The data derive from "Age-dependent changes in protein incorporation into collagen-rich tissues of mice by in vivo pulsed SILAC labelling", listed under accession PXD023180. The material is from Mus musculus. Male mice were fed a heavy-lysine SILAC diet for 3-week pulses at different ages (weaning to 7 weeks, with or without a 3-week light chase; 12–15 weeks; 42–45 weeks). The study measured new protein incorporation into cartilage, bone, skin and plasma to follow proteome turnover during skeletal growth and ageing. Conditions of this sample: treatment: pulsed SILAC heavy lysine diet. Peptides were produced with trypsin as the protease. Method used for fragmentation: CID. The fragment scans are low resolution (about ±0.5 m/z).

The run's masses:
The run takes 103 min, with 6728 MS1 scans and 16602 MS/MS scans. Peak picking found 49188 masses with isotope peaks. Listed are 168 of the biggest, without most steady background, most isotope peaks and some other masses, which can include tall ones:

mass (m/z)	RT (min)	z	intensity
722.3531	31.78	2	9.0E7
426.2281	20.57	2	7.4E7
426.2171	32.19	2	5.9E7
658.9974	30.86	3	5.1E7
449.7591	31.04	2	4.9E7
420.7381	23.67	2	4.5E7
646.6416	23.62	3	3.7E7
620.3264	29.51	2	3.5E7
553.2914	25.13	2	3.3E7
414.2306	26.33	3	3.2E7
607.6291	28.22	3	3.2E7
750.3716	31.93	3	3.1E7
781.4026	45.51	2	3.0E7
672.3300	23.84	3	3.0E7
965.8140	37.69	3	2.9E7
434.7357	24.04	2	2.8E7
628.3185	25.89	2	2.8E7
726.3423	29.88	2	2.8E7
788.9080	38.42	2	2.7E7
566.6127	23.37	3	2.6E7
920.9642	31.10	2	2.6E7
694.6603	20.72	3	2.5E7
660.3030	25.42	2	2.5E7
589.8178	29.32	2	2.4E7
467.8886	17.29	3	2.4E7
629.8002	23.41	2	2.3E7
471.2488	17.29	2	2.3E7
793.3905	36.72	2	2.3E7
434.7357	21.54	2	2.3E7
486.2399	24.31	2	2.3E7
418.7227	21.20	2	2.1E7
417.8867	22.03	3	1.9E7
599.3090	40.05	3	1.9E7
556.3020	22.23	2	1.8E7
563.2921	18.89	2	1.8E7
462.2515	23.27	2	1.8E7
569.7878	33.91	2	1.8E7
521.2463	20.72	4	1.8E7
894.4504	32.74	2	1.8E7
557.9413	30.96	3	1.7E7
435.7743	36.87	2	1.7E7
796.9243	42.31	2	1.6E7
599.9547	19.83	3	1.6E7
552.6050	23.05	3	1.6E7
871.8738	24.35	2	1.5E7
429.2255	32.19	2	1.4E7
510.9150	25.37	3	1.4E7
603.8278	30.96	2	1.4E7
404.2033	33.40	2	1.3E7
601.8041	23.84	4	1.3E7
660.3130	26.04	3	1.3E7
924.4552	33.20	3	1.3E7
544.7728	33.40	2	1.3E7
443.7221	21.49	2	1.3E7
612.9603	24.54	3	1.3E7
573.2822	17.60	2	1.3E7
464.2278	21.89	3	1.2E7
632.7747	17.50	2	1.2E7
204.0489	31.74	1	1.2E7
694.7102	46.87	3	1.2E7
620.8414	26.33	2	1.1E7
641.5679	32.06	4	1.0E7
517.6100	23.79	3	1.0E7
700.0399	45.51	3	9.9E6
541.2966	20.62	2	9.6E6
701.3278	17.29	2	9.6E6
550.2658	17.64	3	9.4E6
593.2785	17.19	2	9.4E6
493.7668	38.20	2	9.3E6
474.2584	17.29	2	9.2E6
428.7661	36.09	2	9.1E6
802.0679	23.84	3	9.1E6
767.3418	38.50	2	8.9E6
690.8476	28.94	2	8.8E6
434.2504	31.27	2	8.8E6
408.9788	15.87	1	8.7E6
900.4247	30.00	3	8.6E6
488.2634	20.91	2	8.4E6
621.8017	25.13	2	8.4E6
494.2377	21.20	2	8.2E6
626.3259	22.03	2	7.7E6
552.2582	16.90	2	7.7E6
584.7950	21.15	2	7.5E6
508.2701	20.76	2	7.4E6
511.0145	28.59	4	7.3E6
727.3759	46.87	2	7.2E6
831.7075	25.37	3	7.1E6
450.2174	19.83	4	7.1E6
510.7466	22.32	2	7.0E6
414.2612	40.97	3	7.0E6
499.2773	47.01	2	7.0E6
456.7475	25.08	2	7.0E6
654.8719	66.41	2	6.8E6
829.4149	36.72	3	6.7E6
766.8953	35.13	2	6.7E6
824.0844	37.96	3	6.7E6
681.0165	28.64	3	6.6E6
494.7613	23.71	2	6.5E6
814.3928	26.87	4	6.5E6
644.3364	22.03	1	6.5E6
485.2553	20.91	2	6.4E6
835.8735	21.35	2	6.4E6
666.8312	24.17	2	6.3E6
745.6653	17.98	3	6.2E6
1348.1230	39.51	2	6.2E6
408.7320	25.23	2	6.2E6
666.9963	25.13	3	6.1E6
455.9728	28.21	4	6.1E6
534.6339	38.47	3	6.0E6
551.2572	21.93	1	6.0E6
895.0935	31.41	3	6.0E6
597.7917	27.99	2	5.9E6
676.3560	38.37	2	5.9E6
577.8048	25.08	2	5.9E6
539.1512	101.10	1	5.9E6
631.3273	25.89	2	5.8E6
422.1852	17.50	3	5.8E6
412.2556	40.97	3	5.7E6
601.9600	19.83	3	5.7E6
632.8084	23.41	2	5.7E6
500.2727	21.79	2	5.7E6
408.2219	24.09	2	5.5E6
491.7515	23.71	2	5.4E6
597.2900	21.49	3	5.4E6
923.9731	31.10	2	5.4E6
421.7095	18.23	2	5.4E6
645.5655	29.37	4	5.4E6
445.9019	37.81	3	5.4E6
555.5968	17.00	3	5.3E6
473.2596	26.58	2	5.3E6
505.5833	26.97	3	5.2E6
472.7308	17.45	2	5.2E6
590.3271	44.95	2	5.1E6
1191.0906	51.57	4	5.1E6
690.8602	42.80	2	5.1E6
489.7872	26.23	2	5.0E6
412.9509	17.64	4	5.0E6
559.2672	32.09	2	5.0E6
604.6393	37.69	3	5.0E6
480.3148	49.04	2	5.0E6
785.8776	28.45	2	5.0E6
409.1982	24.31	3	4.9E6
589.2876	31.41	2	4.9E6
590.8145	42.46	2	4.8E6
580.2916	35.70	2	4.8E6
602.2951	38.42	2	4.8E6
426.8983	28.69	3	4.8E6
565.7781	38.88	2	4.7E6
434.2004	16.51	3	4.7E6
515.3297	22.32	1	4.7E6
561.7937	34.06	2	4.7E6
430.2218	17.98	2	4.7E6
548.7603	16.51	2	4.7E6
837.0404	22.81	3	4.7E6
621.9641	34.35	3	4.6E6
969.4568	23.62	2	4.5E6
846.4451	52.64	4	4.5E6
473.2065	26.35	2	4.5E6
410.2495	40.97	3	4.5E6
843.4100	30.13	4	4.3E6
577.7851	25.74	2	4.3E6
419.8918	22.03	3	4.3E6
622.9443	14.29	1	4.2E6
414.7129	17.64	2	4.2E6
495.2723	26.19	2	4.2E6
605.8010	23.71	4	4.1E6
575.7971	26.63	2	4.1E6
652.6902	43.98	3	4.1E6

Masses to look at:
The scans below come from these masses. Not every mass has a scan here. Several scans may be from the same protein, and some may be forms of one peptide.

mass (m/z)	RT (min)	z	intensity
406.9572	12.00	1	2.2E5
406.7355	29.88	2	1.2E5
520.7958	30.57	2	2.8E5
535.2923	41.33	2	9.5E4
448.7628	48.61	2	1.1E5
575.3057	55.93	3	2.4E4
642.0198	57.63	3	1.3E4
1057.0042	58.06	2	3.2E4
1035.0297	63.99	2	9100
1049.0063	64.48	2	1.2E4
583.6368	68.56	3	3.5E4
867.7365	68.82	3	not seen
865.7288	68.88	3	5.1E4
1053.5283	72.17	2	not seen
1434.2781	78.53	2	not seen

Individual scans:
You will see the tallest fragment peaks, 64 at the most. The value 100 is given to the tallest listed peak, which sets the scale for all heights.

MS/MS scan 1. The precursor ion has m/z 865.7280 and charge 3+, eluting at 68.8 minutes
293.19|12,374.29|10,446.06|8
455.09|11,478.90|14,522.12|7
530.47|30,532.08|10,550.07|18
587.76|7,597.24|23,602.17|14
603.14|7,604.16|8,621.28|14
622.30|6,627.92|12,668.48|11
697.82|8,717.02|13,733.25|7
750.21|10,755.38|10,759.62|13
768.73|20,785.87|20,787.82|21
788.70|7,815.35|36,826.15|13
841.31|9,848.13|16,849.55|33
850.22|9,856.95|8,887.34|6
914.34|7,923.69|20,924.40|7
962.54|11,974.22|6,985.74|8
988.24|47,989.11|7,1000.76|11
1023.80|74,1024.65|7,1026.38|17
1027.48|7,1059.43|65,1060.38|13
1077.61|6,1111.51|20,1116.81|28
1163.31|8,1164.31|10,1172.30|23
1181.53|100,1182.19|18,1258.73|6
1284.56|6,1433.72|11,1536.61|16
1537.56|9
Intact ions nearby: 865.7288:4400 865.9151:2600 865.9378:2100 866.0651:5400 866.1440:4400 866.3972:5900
Fragment matches: 597.24 -> y5 | 815.35 -> y7 +FA | 962.54 -> y8 +F | 1059.43 -> y9 +P | 530.47 -> y9++ | 668.48 -> y11++ +YI | 717.02 -> y12++ +P | 785.87 -> y13++ +H | 923.69 -> y15++ +EF | 988.24 -> y16++ +E | 1023.80 -> y17++ +A | 1116.81 -> y19++ +DA | 787.82 -> y20+++ +E | 550.07 -> b5 | 621.28 -> b6 +A | 750.21 -> b7 +E | 1026.38 -> b9 +EF | 1163.31 -> b10 +H | 1536.61 -> b13 +PYI | 768.73 -> b13++ | 914.34 -> y15-H2O++ | 532.08 -> b5-H2O | 604.16 -> b6-NH3 | 733.25 -> b7-NH3 | 522.12 -> a5 | 1181.53 -> b20++ or y20++ | 622.30 -> b6 13C | 1027.48 -> b9 13C | 1060.38 -> y9 13C | 1537.56 -> b13 13C
Suggested sequence: AYEDAAEEFHPYIPFFATFDSK
Confidence: 99%

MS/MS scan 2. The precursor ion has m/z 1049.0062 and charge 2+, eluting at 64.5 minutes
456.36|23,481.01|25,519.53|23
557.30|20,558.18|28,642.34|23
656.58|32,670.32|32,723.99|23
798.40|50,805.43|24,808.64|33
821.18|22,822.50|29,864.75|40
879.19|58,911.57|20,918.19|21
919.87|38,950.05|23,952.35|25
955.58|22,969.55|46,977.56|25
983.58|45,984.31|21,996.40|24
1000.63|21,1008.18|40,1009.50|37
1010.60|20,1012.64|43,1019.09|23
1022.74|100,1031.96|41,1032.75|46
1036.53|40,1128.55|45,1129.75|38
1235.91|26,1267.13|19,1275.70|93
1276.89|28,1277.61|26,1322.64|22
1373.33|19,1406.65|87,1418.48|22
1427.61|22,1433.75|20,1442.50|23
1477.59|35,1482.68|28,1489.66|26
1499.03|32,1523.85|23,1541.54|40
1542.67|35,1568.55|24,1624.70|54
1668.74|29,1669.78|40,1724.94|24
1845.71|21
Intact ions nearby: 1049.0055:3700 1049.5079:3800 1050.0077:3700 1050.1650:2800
Fragment matches: 557.30 -> y4 | 670.32 -> y5 +I | 798.40 -> y6 +Q | 1128.55 -> y9 +DQS | 1275.70 -> y10 +F | 1406.65 -> y11 +M | 1477.59 -> y12 +A | 1624.70 -> y13 +F | 919.87 -> y15++ +NV | 822.50 -> b8 | 969.55 -> b9 +F | 1427.61 -> b13 | 1668.74 -> b15 +IQ | 996.40 -> y8-NH3 | 805.43 -> b8-NH3 | 952.35 -> b9-NH3 | 1276.89 -> y10 13C
Suggested sequence: ATSNVFAMFDQSQIQEFK(+6)
Confidence: 99%

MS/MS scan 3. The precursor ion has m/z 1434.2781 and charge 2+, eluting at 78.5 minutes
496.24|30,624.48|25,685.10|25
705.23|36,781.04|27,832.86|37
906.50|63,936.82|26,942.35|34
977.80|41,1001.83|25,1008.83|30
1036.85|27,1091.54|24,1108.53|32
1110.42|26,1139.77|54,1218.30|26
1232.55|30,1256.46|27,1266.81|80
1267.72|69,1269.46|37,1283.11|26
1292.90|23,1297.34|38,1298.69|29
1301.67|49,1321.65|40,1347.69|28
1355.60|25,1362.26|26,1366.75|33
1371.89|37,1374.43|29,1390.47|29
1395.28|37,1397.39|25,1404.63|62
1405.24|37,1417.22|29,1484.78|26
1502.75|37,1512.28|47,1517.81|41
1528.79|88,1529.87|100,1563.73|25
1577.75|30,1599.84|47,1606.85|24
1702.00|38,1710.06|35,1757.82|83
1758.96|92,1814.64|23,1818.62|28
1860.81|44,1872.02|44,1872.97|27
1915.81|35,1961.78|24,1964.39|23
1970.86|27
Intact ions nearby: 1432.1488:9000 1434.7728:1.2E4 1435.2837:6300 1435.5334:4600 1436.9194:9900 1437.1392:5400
Fragment matches: 906.50 -> y10 | 1108.53 -> y12 +TT | 1266.81 -> y14 +SA | 1528.79 -> y16 +YV | 1599.84 -> y17 +A | 1757.82 -> y19 +GT | 1269.46 -> y26++ | 1362.26 -> y28++ +DA | 1110.42 -> b11 | 1502.75 -> b15 | 1860.81 -> b19 | 1961.78 -> b20 +T | 1091.54 -> y12-NH3 | 1347.69 -> y15-H2O | 1321.65 -> b14-H2O | 1484.78 -> b15-H2O | 1267.72 -> y14 13C | 1529.87 -> y16 13C | 1758.96 -> y19 13C
Suggested sequence: SGDAPITVQQLGTAYVSATTGAVATALGLK(+6)
Confidence: 90%

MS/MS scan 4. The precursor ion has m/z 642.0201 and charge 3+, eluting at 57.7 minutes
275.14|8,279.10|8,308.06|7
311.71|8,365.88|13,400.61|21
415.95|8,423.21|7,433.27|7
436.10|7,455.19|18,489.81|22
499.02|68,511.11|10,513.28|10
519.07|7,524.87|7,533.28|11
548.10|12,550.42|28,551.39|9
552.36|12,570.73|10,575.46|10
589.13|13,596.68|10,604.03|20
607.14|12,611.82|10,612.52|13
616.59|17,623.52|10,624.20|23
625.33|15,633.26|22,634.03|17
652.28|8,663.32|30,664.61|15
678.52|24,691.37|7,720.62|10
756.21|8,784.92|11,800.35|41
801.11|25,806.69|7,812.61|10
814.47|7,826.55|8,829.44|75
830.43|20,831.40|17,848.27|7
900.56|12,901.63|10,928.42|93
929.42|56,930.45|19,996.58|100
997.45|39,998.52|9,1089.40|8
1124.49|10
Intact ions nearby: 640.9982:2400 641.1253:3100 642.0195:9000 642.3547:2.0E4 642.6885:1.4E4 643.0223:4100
Fragment matches: 279.10 -> y2 +LF | 550.42 -> y4 +DR | 663.32 -> y5 +L | 800.35 -> y6 +H | 996.58 -> y8 +PV | 499.02 -> y8++ | 633.26 -> b5 | 829.44 -> b7 +PV | 928.42 -> b8 +V | 513.28 -> b9++ +P | 1124.49 -> b10 +V | 533.28 -> y4-NH3 | 814.47 -> b14-H2O++ | 365.88 -> b6++ or y9+++ | 551.39 -> y4 13C | 830.43 -> b7 13C | 929.42 -> b8 13C | 997.45 -> y8 13C
Suggested sequence: DRPTYPVVPVHLDRLF
Confidence: 99%

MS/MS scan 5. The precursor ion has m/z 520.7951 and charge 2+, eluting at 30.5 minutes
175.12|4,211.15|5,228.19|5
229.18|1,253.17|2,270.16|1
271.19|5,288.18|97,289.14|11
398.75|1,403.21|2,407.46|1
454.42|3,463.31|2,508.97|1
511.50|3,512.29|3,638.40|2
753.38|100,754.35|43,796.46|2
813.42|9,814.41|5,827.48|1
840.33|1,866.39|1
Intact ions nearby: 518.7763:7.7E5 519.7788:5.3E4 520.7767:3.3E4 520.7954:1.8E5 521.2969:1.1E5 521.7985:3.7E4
Fragment matches: 175.12 -> y1 +R | 288.18 -> y2 +L | 403.21 -> y3 +D | 813.42 -> y7 | 228.19 -> b2 +AR | 638.40 -> b6 | 753.38 -> b7 +D | 270.16 -> y2-H2O | 271.19 -> y2-NH3 | 796.46 -> y7-NH3 | 211.15 -> b2-NH3 | 754.35 -> b7 13C | 814.41 -> y7 13C
Suggested sequence: ARPALEDLR
Confidence: 85%
Not ruled out: other - 15%

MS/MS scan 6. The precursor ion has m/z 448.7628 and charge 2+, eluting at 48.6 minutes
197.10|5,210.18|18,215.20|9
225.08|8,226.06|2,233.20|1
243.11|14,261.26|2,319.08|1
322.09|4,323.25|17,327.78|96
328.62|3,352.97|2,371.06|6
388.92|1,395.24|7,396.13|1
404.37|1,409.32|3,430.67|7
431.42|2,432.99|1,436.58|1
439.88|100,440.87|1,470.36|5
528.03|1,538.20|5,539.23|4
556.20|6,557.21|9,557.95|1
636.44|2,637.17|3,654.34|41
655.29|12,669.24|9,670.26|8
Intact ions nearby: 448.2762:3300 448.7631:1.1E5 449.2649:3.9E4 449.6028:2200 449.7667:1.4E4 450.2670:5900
Fragment matches: 210.18 -> y2 +GK(+6) | 323.25 -> y3 +L | 470.36 -> y4 +F | 654.34 -> y6 +PS | 327.78 -> y6++ | 243.11 -> b2 +EL | 225.08 -> b2-H2O | 322.09 -> b3-H2O | 409.32 -> b4-H2O | 556.20 -> b5-H2O | 215.20 -> a2 | 557.21 -> y5 or b5-NH3 | 439.88 -> p-H2O++ | 655.29 -> y6 13C
Suggested sequence: ELPSFLGK(+6)
Confidence: 99%

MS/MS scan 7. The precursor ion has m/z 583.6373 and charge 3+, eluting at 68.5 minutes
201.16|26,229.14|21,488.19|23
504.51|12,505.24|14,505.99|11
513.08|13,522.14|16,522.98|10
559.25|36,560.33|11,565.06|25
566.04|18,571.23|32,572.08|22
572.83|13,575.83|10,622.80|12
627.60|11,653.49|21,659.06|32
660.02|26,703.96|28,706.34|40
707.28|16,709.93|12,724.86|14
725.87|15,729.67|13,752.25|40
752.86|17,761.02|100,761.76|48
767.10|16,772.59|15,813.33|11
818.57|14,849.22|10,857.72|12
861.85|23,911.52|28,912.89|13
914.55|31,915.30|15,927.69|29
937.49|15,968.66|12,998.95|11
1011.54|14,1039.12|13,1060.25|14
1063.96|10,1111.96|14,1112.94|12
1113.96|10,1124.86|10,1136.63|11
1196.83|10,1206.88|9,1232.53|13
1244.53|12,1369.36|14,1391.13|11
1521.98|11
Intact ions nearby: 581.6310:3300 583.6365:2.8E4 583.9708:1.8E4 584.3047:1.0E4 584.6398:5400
Fragment matches: 488.19 -> y4 | 559.25 -> y5 +A | 706.34 -> y6 +F | 653.49 -> y11++ | 703.96 -> y12++ +T | 761.02 -> y13++ +N | 229.14 -> b2 +DL | 522.14 -> b9++ | 201.16 -> a2 | 571.23 -> y10-H2O++ or y10-NH3++ | 560.33 -> y5 13C | 707.28 -> y6 13C
Suggested sequence: DLNTFLHTTFADVVR
Confidence: 90%

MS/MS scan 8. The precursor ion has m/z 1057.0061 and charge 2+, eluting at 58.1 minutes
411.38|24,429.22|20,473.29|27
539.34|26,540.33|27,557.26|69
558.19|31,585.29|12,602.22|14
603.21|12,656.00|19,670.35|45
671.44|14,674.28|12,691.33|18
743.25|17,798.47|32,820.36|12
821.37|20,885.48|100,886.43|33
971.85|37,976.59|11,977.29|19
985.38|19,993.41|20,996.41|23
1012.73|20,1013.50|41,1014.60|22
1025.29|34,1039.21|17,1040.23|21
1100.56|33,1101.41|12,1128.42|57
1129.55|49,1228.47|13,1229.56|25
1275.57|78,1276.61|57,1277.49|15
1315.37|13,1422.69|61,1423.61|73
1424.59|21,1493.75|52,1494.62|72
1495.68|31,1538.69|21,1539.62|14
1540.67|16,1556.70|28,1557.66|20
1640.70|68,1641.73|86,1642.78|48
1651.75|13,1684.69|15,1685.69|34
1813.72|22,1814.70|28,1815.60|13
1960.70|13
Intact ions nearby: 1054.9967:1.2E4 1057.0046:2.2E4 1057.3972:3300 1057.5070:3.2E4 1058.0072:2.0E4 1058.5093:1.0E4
Against scan 2, the neutral mass is about 16.00 Da heavier. Recurring here: scan 2's y4, y5, y6, y9 and y10. Shifted by that mass: scan 2's b9 to 985.38, b15 to 1684.69, y11 to 1422.69, y12 to 1493.75, y13 to 1640.70.
Fragment matches: 429.22 -> y3 +EFK(+6) | 557.26 -> y4 +Q | 670.35 -> y5 +I | 798.47 -> y6 +Q | 885.48 -> y7 +S | 1013.50 -> y8 +Q | 1128.42 -> y9 +D | 1275.57 -> y10 +F | 1422.69 -> y11 +M(ox) | 1493.75 -> y12 +A | 1640.70 -> y13 +F | 473.29 -> b5 | 691.33 -> b7 +FA | 985.38 -> b9 +M(ox)F | 1100.56 -> b10 +D | 1228.47 -> b11 +Q | 1556.70 -> b14 +SQI | 1684.69 -> b15 +Q | 1813.72 -> b16 +E | 539.34 -> y4-H2O | 540.33 -> y4-NH3 | 996.41 -> y8-NH3 | 602.22 -> b6-H2O | 674.28 -> b7-NH3 | 820.36 -> b8-H2O | 821.37 -> b8-NH3 | 1538.69 -> b14-H2O | 558.19 -> y4 13C | 671.44 -> y5 13C | 886.43 -> y7 13C | 1014.60 -> y8 13C | 1101.41 -> b10 13C | 1129.55 -> y9 13C | 1276.61 -> y10 13C | 1557.66 -> b14 13C | 1814.70 -> b16 13C
Suggested sequence: ATSNVFAM(ox)FDQSQIQEFK(+6)
Confidence: 99%

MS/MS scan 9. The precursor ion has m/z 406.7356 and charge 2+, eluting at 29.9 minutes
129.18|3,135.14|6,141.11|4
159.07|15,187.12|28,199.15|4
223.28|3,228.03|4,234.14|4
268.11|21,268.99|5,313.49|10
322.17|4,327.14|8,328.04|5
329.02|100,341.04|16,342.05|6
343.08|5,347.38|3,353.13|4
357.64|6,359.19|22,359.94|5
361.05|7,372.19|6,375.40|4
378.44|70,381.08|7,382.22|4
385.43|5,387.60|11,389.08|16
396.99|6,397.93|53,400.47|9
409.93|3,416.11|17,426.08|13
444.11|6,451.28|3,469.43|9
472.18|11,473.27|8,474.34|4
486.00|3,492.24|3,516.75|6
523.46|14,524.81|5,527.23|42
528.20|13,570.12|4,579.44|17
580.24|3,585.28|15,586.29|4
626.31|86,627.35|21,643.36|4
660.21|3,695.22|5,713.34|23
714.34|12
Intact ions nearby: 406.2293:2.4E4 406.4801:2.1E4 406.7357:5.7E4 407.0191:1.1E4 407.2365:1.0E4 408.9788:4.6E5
Fragment matches: 426.08 -> y3 +IC(cam)K(+6) | 527.23 -> y4 +T | 626.31 -> y5 +V | 713.34 -> y6 +S | 187.12 -> b2 +VS | 660.21 -> b6 | 135.14 -> y1-H2O | 268.11 -> b3-H2O | 159.07 -> a2 | 359.19 -> a4 | 397.93 -> p-H2O++ | 528.20 -> y4 13C | 627.35 -> y5 13C | 714.34 -> y6 13C
Suggested sequence: VSVTIC(cam)K(+6)
Confidence: 99%

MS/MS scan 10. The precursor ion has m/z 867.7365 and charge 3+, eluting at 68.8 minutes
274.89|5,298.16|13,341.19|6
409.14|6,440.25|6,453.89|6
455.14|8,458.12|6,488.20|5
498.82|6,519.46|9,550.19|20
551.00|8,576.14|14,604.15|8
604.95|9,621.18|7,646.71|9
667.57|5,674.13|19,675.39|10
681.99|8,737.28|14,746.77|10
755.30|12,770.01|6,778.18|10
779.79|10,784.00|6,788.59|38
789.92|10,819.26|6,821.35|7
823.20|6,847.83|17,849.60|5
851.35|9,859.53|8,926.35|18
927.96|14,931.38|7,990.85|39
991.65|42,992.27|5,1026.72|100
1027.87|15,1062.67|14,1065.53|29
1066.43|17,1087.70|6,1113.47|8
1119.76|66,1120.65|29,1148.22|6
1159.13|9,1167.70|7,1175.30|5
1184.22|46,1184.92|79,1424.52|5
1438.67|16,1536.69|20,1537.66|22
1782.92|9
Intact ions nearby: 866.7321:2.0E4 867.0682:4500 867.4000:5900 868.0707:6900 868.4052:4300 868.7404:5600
Relative to scan 1, this peptide measures about 6.03 Da heavier. Shared peaks include scan 1's b5, b6 and b13. Moved by the same mass, divided by the ion's charge: scan 1's y7 to 821.35, y9 to 1065.53, y13++ to 788.59, y15++ to 926.35, y16++ to 990.85.
Fragment matches: 821.35 -> y7 | 1065.53 -> y9 +PF | 1438.67 -> y12 +PYI | 788.59 -> y13++ +H | 926.35 -> y15++ +EF | 990.85 -> y16++ +E | 1026.72 -> y17++ +A | 1119.76 -> y19++ +DA | 746.77 -> y19+++ | 1184.22 -> y20++ +E | 789.92 -> y20+++ | 550.19 -> b5 | 621.18 -> b6 +A | 440.25 -> b8++ +EE | 1536.69 -> b13 | 851.35 -> a8 | 551.00 -> b5 13C | 1066.43 -> y9 13C | 1537.66 -> b13 13C
Suggested sequence: AYEDAAEEFHPYIPFFATFDSK(+6)
Confidence: 90%

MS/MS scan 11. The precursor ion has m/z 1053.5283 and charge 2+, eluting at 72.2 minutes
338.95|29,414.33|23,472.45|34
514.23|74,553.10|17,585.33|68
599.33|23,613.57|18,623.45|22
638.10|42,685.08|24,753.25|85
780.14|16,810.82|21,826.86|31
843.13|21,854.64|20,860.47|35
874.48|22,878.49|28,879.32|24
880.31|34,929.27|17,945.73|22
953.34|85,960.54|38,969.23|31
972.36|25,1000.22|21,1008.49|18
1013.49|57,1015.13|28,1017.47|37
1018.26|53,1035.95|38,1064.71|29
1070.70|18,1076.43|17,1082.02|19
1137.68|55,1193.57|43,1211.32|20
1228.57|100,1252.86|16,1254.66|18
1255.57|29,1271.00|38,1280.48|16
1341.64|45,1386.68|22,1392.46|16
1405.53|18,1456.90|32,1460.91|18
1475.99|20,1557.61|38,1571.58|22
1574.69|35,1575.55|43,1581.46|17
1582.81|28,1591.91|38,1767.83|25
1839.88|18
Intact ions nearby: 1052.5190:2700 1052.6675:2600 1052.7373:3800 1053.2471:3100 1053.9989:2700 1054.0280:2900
Fragment matches: 338.95 -> y3 +EGK(+6) | 638.10 -> y5 +LW | 753.25 -> y6 +D | 953.34 -> y8 +TV | 1228.57 -> y10 +FQ | 1341.64 -> y11 +I | 1456.90 -> y12 +D | 1557.61 -> y13 +T | 972.36 -> y17++ | 878.49 -> b8 | 1254.66 -> b11 +FQT | 1581.46 -> b14 +VDL | 1767.83 -> b15 +W | 1008.49 -> b9-NH3
Suggested sequence: YGINTTDIFQTVDLWEGK(+6)
Confidence: 99%

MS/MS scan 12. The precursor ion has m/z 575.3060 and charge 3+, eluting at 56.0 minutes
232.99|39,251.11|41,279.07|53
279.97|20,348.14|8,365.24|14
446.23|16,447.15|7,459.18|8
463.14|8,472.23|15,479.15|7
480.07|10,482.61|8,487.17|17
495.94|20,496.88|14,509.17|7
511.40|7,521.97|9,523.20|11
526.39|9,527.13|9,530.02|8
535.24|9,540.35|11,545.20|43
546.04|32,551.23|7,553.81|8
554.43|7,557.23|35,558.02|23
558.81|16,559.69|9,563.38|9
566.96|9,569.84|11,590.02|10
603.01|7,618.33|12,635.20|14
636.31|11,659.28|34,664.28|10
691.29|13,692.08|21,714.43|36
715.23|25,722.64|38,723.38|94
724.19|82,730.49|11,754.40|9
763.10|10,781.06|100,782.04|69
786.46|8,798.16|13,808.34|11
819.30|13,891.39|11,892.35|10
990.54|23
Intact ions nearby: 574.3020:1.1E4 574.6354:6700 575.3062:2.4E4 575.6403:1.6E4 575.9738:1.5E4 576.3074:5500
Fragment matches: 526.39 -> y4 | 754.40 -> y6 +DI | 891.39 -> y7 +H | 446.23 -> y7++ | 990.54 -> y8 +V | 495.94 -> y8++ | 545.20 -> y9++ +V | 659.28 -> y11++ +NL | 723.38 -> y12++ +E | 482.61 -> y12+++ | 781.06 -> y13++ +D | 279.07 -> b2 +YD | 521.97 -> b4 +EN | 635.20 -> b5 +L | 786.46 -> b13++ | 509.17 -> y4-NH3 | 664.28 -> b11-H2O++ | 251.11 -> a2
Suggested sequence: YDENLVVHDIM(ox)LLK(+6)
Confidence: 99%

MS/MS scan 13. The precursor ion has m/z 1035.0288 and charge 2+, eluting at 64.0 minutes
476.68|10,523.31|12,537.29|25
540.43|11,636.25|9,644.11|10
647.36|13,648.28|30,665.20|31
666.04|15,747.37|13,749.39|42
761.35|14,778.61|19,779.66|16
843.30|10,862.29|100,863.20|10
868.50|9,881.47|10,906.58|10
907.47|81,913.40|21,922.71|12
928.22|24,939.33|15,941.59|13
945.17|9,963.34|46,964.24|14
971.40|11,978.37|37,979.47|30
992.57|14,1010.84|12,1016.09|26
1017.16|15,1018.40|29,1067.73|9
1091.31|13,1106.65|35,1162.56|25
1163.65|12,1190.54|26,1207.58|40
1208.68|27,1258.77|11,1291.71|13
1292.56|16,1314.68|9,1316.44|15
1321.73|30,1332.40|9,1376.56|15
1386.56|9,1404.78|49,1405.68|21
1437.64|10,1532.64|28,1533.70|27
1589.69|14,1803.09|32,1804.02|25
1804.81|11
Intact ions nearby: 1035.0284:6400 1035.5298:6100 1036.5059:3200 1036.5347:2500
Fragment matches: 537.29 -> y5 | 665.20 -> y6 +Q | 778.61 -> y7 +I | 907.47 -> y8 +E | 978.37 -> y9 +A | 1106.65 -> y10 +Q | 1207.58 -> y11 +T | 928.22 -> y16++ | 636.25 -> b5 | 749.39 -> b6 +L | 862.29 -> b7 +L | 963.34 -> b8 +T | 1162.56 -> b10 +QA | 1291.71 -> b11 +E | 1404.78 -> b12 +I | 1532.64 -> b13 +Q | 1589.69 -> b14 +G | 1803.09 -> b16 +NV | 647.36 -> y6-H2O | 648.28 -> y6-NH3 | 761.35 -> y7-NH3 | 1190.54 -> y11-NH3 | 1386.56 -> b12-H2O | 666.04 -> y6 13C | 863.20 -> b7 13C | 964.24 -> b8 13C | 1163.65 -> b10 13C | 1208.68 -> y11 13C | 1405.68 -> b12 13C | 1533.70 -> b13 13C | 1804.02 -> b16 13C
Suggested sequence: DVYEELLTQAEIQGNVNK(+6)
Confidence: 99%

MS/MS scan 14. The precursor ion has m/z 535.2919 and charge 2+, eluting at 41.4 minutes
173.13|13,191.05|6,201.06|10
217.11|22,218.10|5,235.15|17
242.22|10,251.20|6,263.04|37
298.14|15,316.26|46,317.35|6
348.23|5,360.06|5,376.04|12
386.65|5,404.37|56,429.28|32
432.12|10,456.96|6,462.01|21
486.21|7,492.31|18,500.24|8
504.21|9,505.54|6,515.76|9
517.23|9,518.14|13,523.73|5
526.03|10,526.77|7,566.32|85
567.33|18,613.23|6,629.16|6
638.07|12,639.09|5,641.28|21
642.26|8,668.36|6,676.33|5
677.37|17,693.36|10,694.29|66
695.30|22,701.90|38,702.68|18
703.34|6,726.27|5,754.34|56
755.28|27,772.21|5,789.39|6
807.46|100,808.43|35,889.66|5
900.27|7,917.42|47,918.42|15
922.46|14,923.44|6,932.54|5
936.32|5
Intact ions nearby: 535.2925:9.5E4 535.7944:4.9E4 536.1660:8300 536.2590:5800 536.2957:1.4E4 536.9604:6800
Fragment matches: 316.26 -> y2 +YK(+6) | 429.28 -> y3 +I | 566.32 -> y4 +H | 694.29 -> y5 +Q | 807.46 -> y6 +I | 404.37 -> y6++ | 922.46 -> y7 +D | 462.01 -> y7++ | 263.04 -> b2 +FD | 376.04 -> b3 +I | 504.21 -> b4 +Q | 641.28 -> b5 +H | 754.34 -> b6 +I | 917.42 -> b7 +Y | 298.14 -> y2-H2O | 676.33 -> y5-H2O | 677.37 -> y5-NH3 | 486.21 -> b4-H2O | 235.15 -> a2 | 348.23 -> a3 | 613.23 -> a5 | 567.33 -> y4 13C | 642.26 -> b5 13C | 695.30 -> y5 13C | 755.28 -> b6 13C | 808.43 -> y6 13C | 918.42 -> b7 13C | 923.44 -> y7 13C
Suggested sequence: FDIQHIYK(+6)
Confidence: 99%

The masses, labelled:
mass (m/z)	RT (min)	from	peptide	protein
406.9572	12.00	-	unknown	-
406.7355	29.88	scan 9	VSVTIC(cam)K(+6)	Rnase2b
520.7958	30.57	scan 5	ARPALEDLR	Apoa1
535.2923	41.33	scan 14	FDIQHIYK(+6)	Rnase2b
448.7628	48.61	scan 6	ELPSFLGK(+6)	S100a4
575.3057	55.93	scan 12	YDENLVVHDIM(ox)LLK(+6)	Cma1
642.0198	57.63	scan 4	DRPTYPVVPVHLDRLF	Rnase2b
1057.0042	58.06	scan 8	ATSNVFAM(ox)FDQSQIQEFK(+6)	Myl12b (or a close relative)
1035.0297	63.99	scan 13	DVYEELLTQAEIQGNVNK(+6)	Iqgap1
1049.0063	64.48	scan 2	ATSNVFAMFDQSQIQEFK(+6)	Myl12b (or a close relative)
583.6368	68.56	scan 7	DLNTFLHTTFADVVR	Rnase2b
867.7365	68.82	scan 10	AYEDAAEEFHPYIPFFATFDSK(+6)	Casq1
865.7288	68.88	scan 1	AYEDAAEEFHPYIPFFATFDSK	Casq1
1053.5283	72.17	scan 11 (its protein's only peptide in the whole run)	YGINTTDIFQTVDLWEGK(+6)	Tagln2 (rests on one peptide)
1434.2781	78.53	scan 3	SGDAPITVQQLGTAYVSATTGAVATALGLK(+6)	Sfxn3

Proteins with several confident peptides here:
- Scans 4, 7, 9 and 14: 4 peptides of Ribonuclease 2B (Rnase2b, O35292). These scans cover residues 34-41, 63-77, 101-107 and 140-155 of its 155 residues.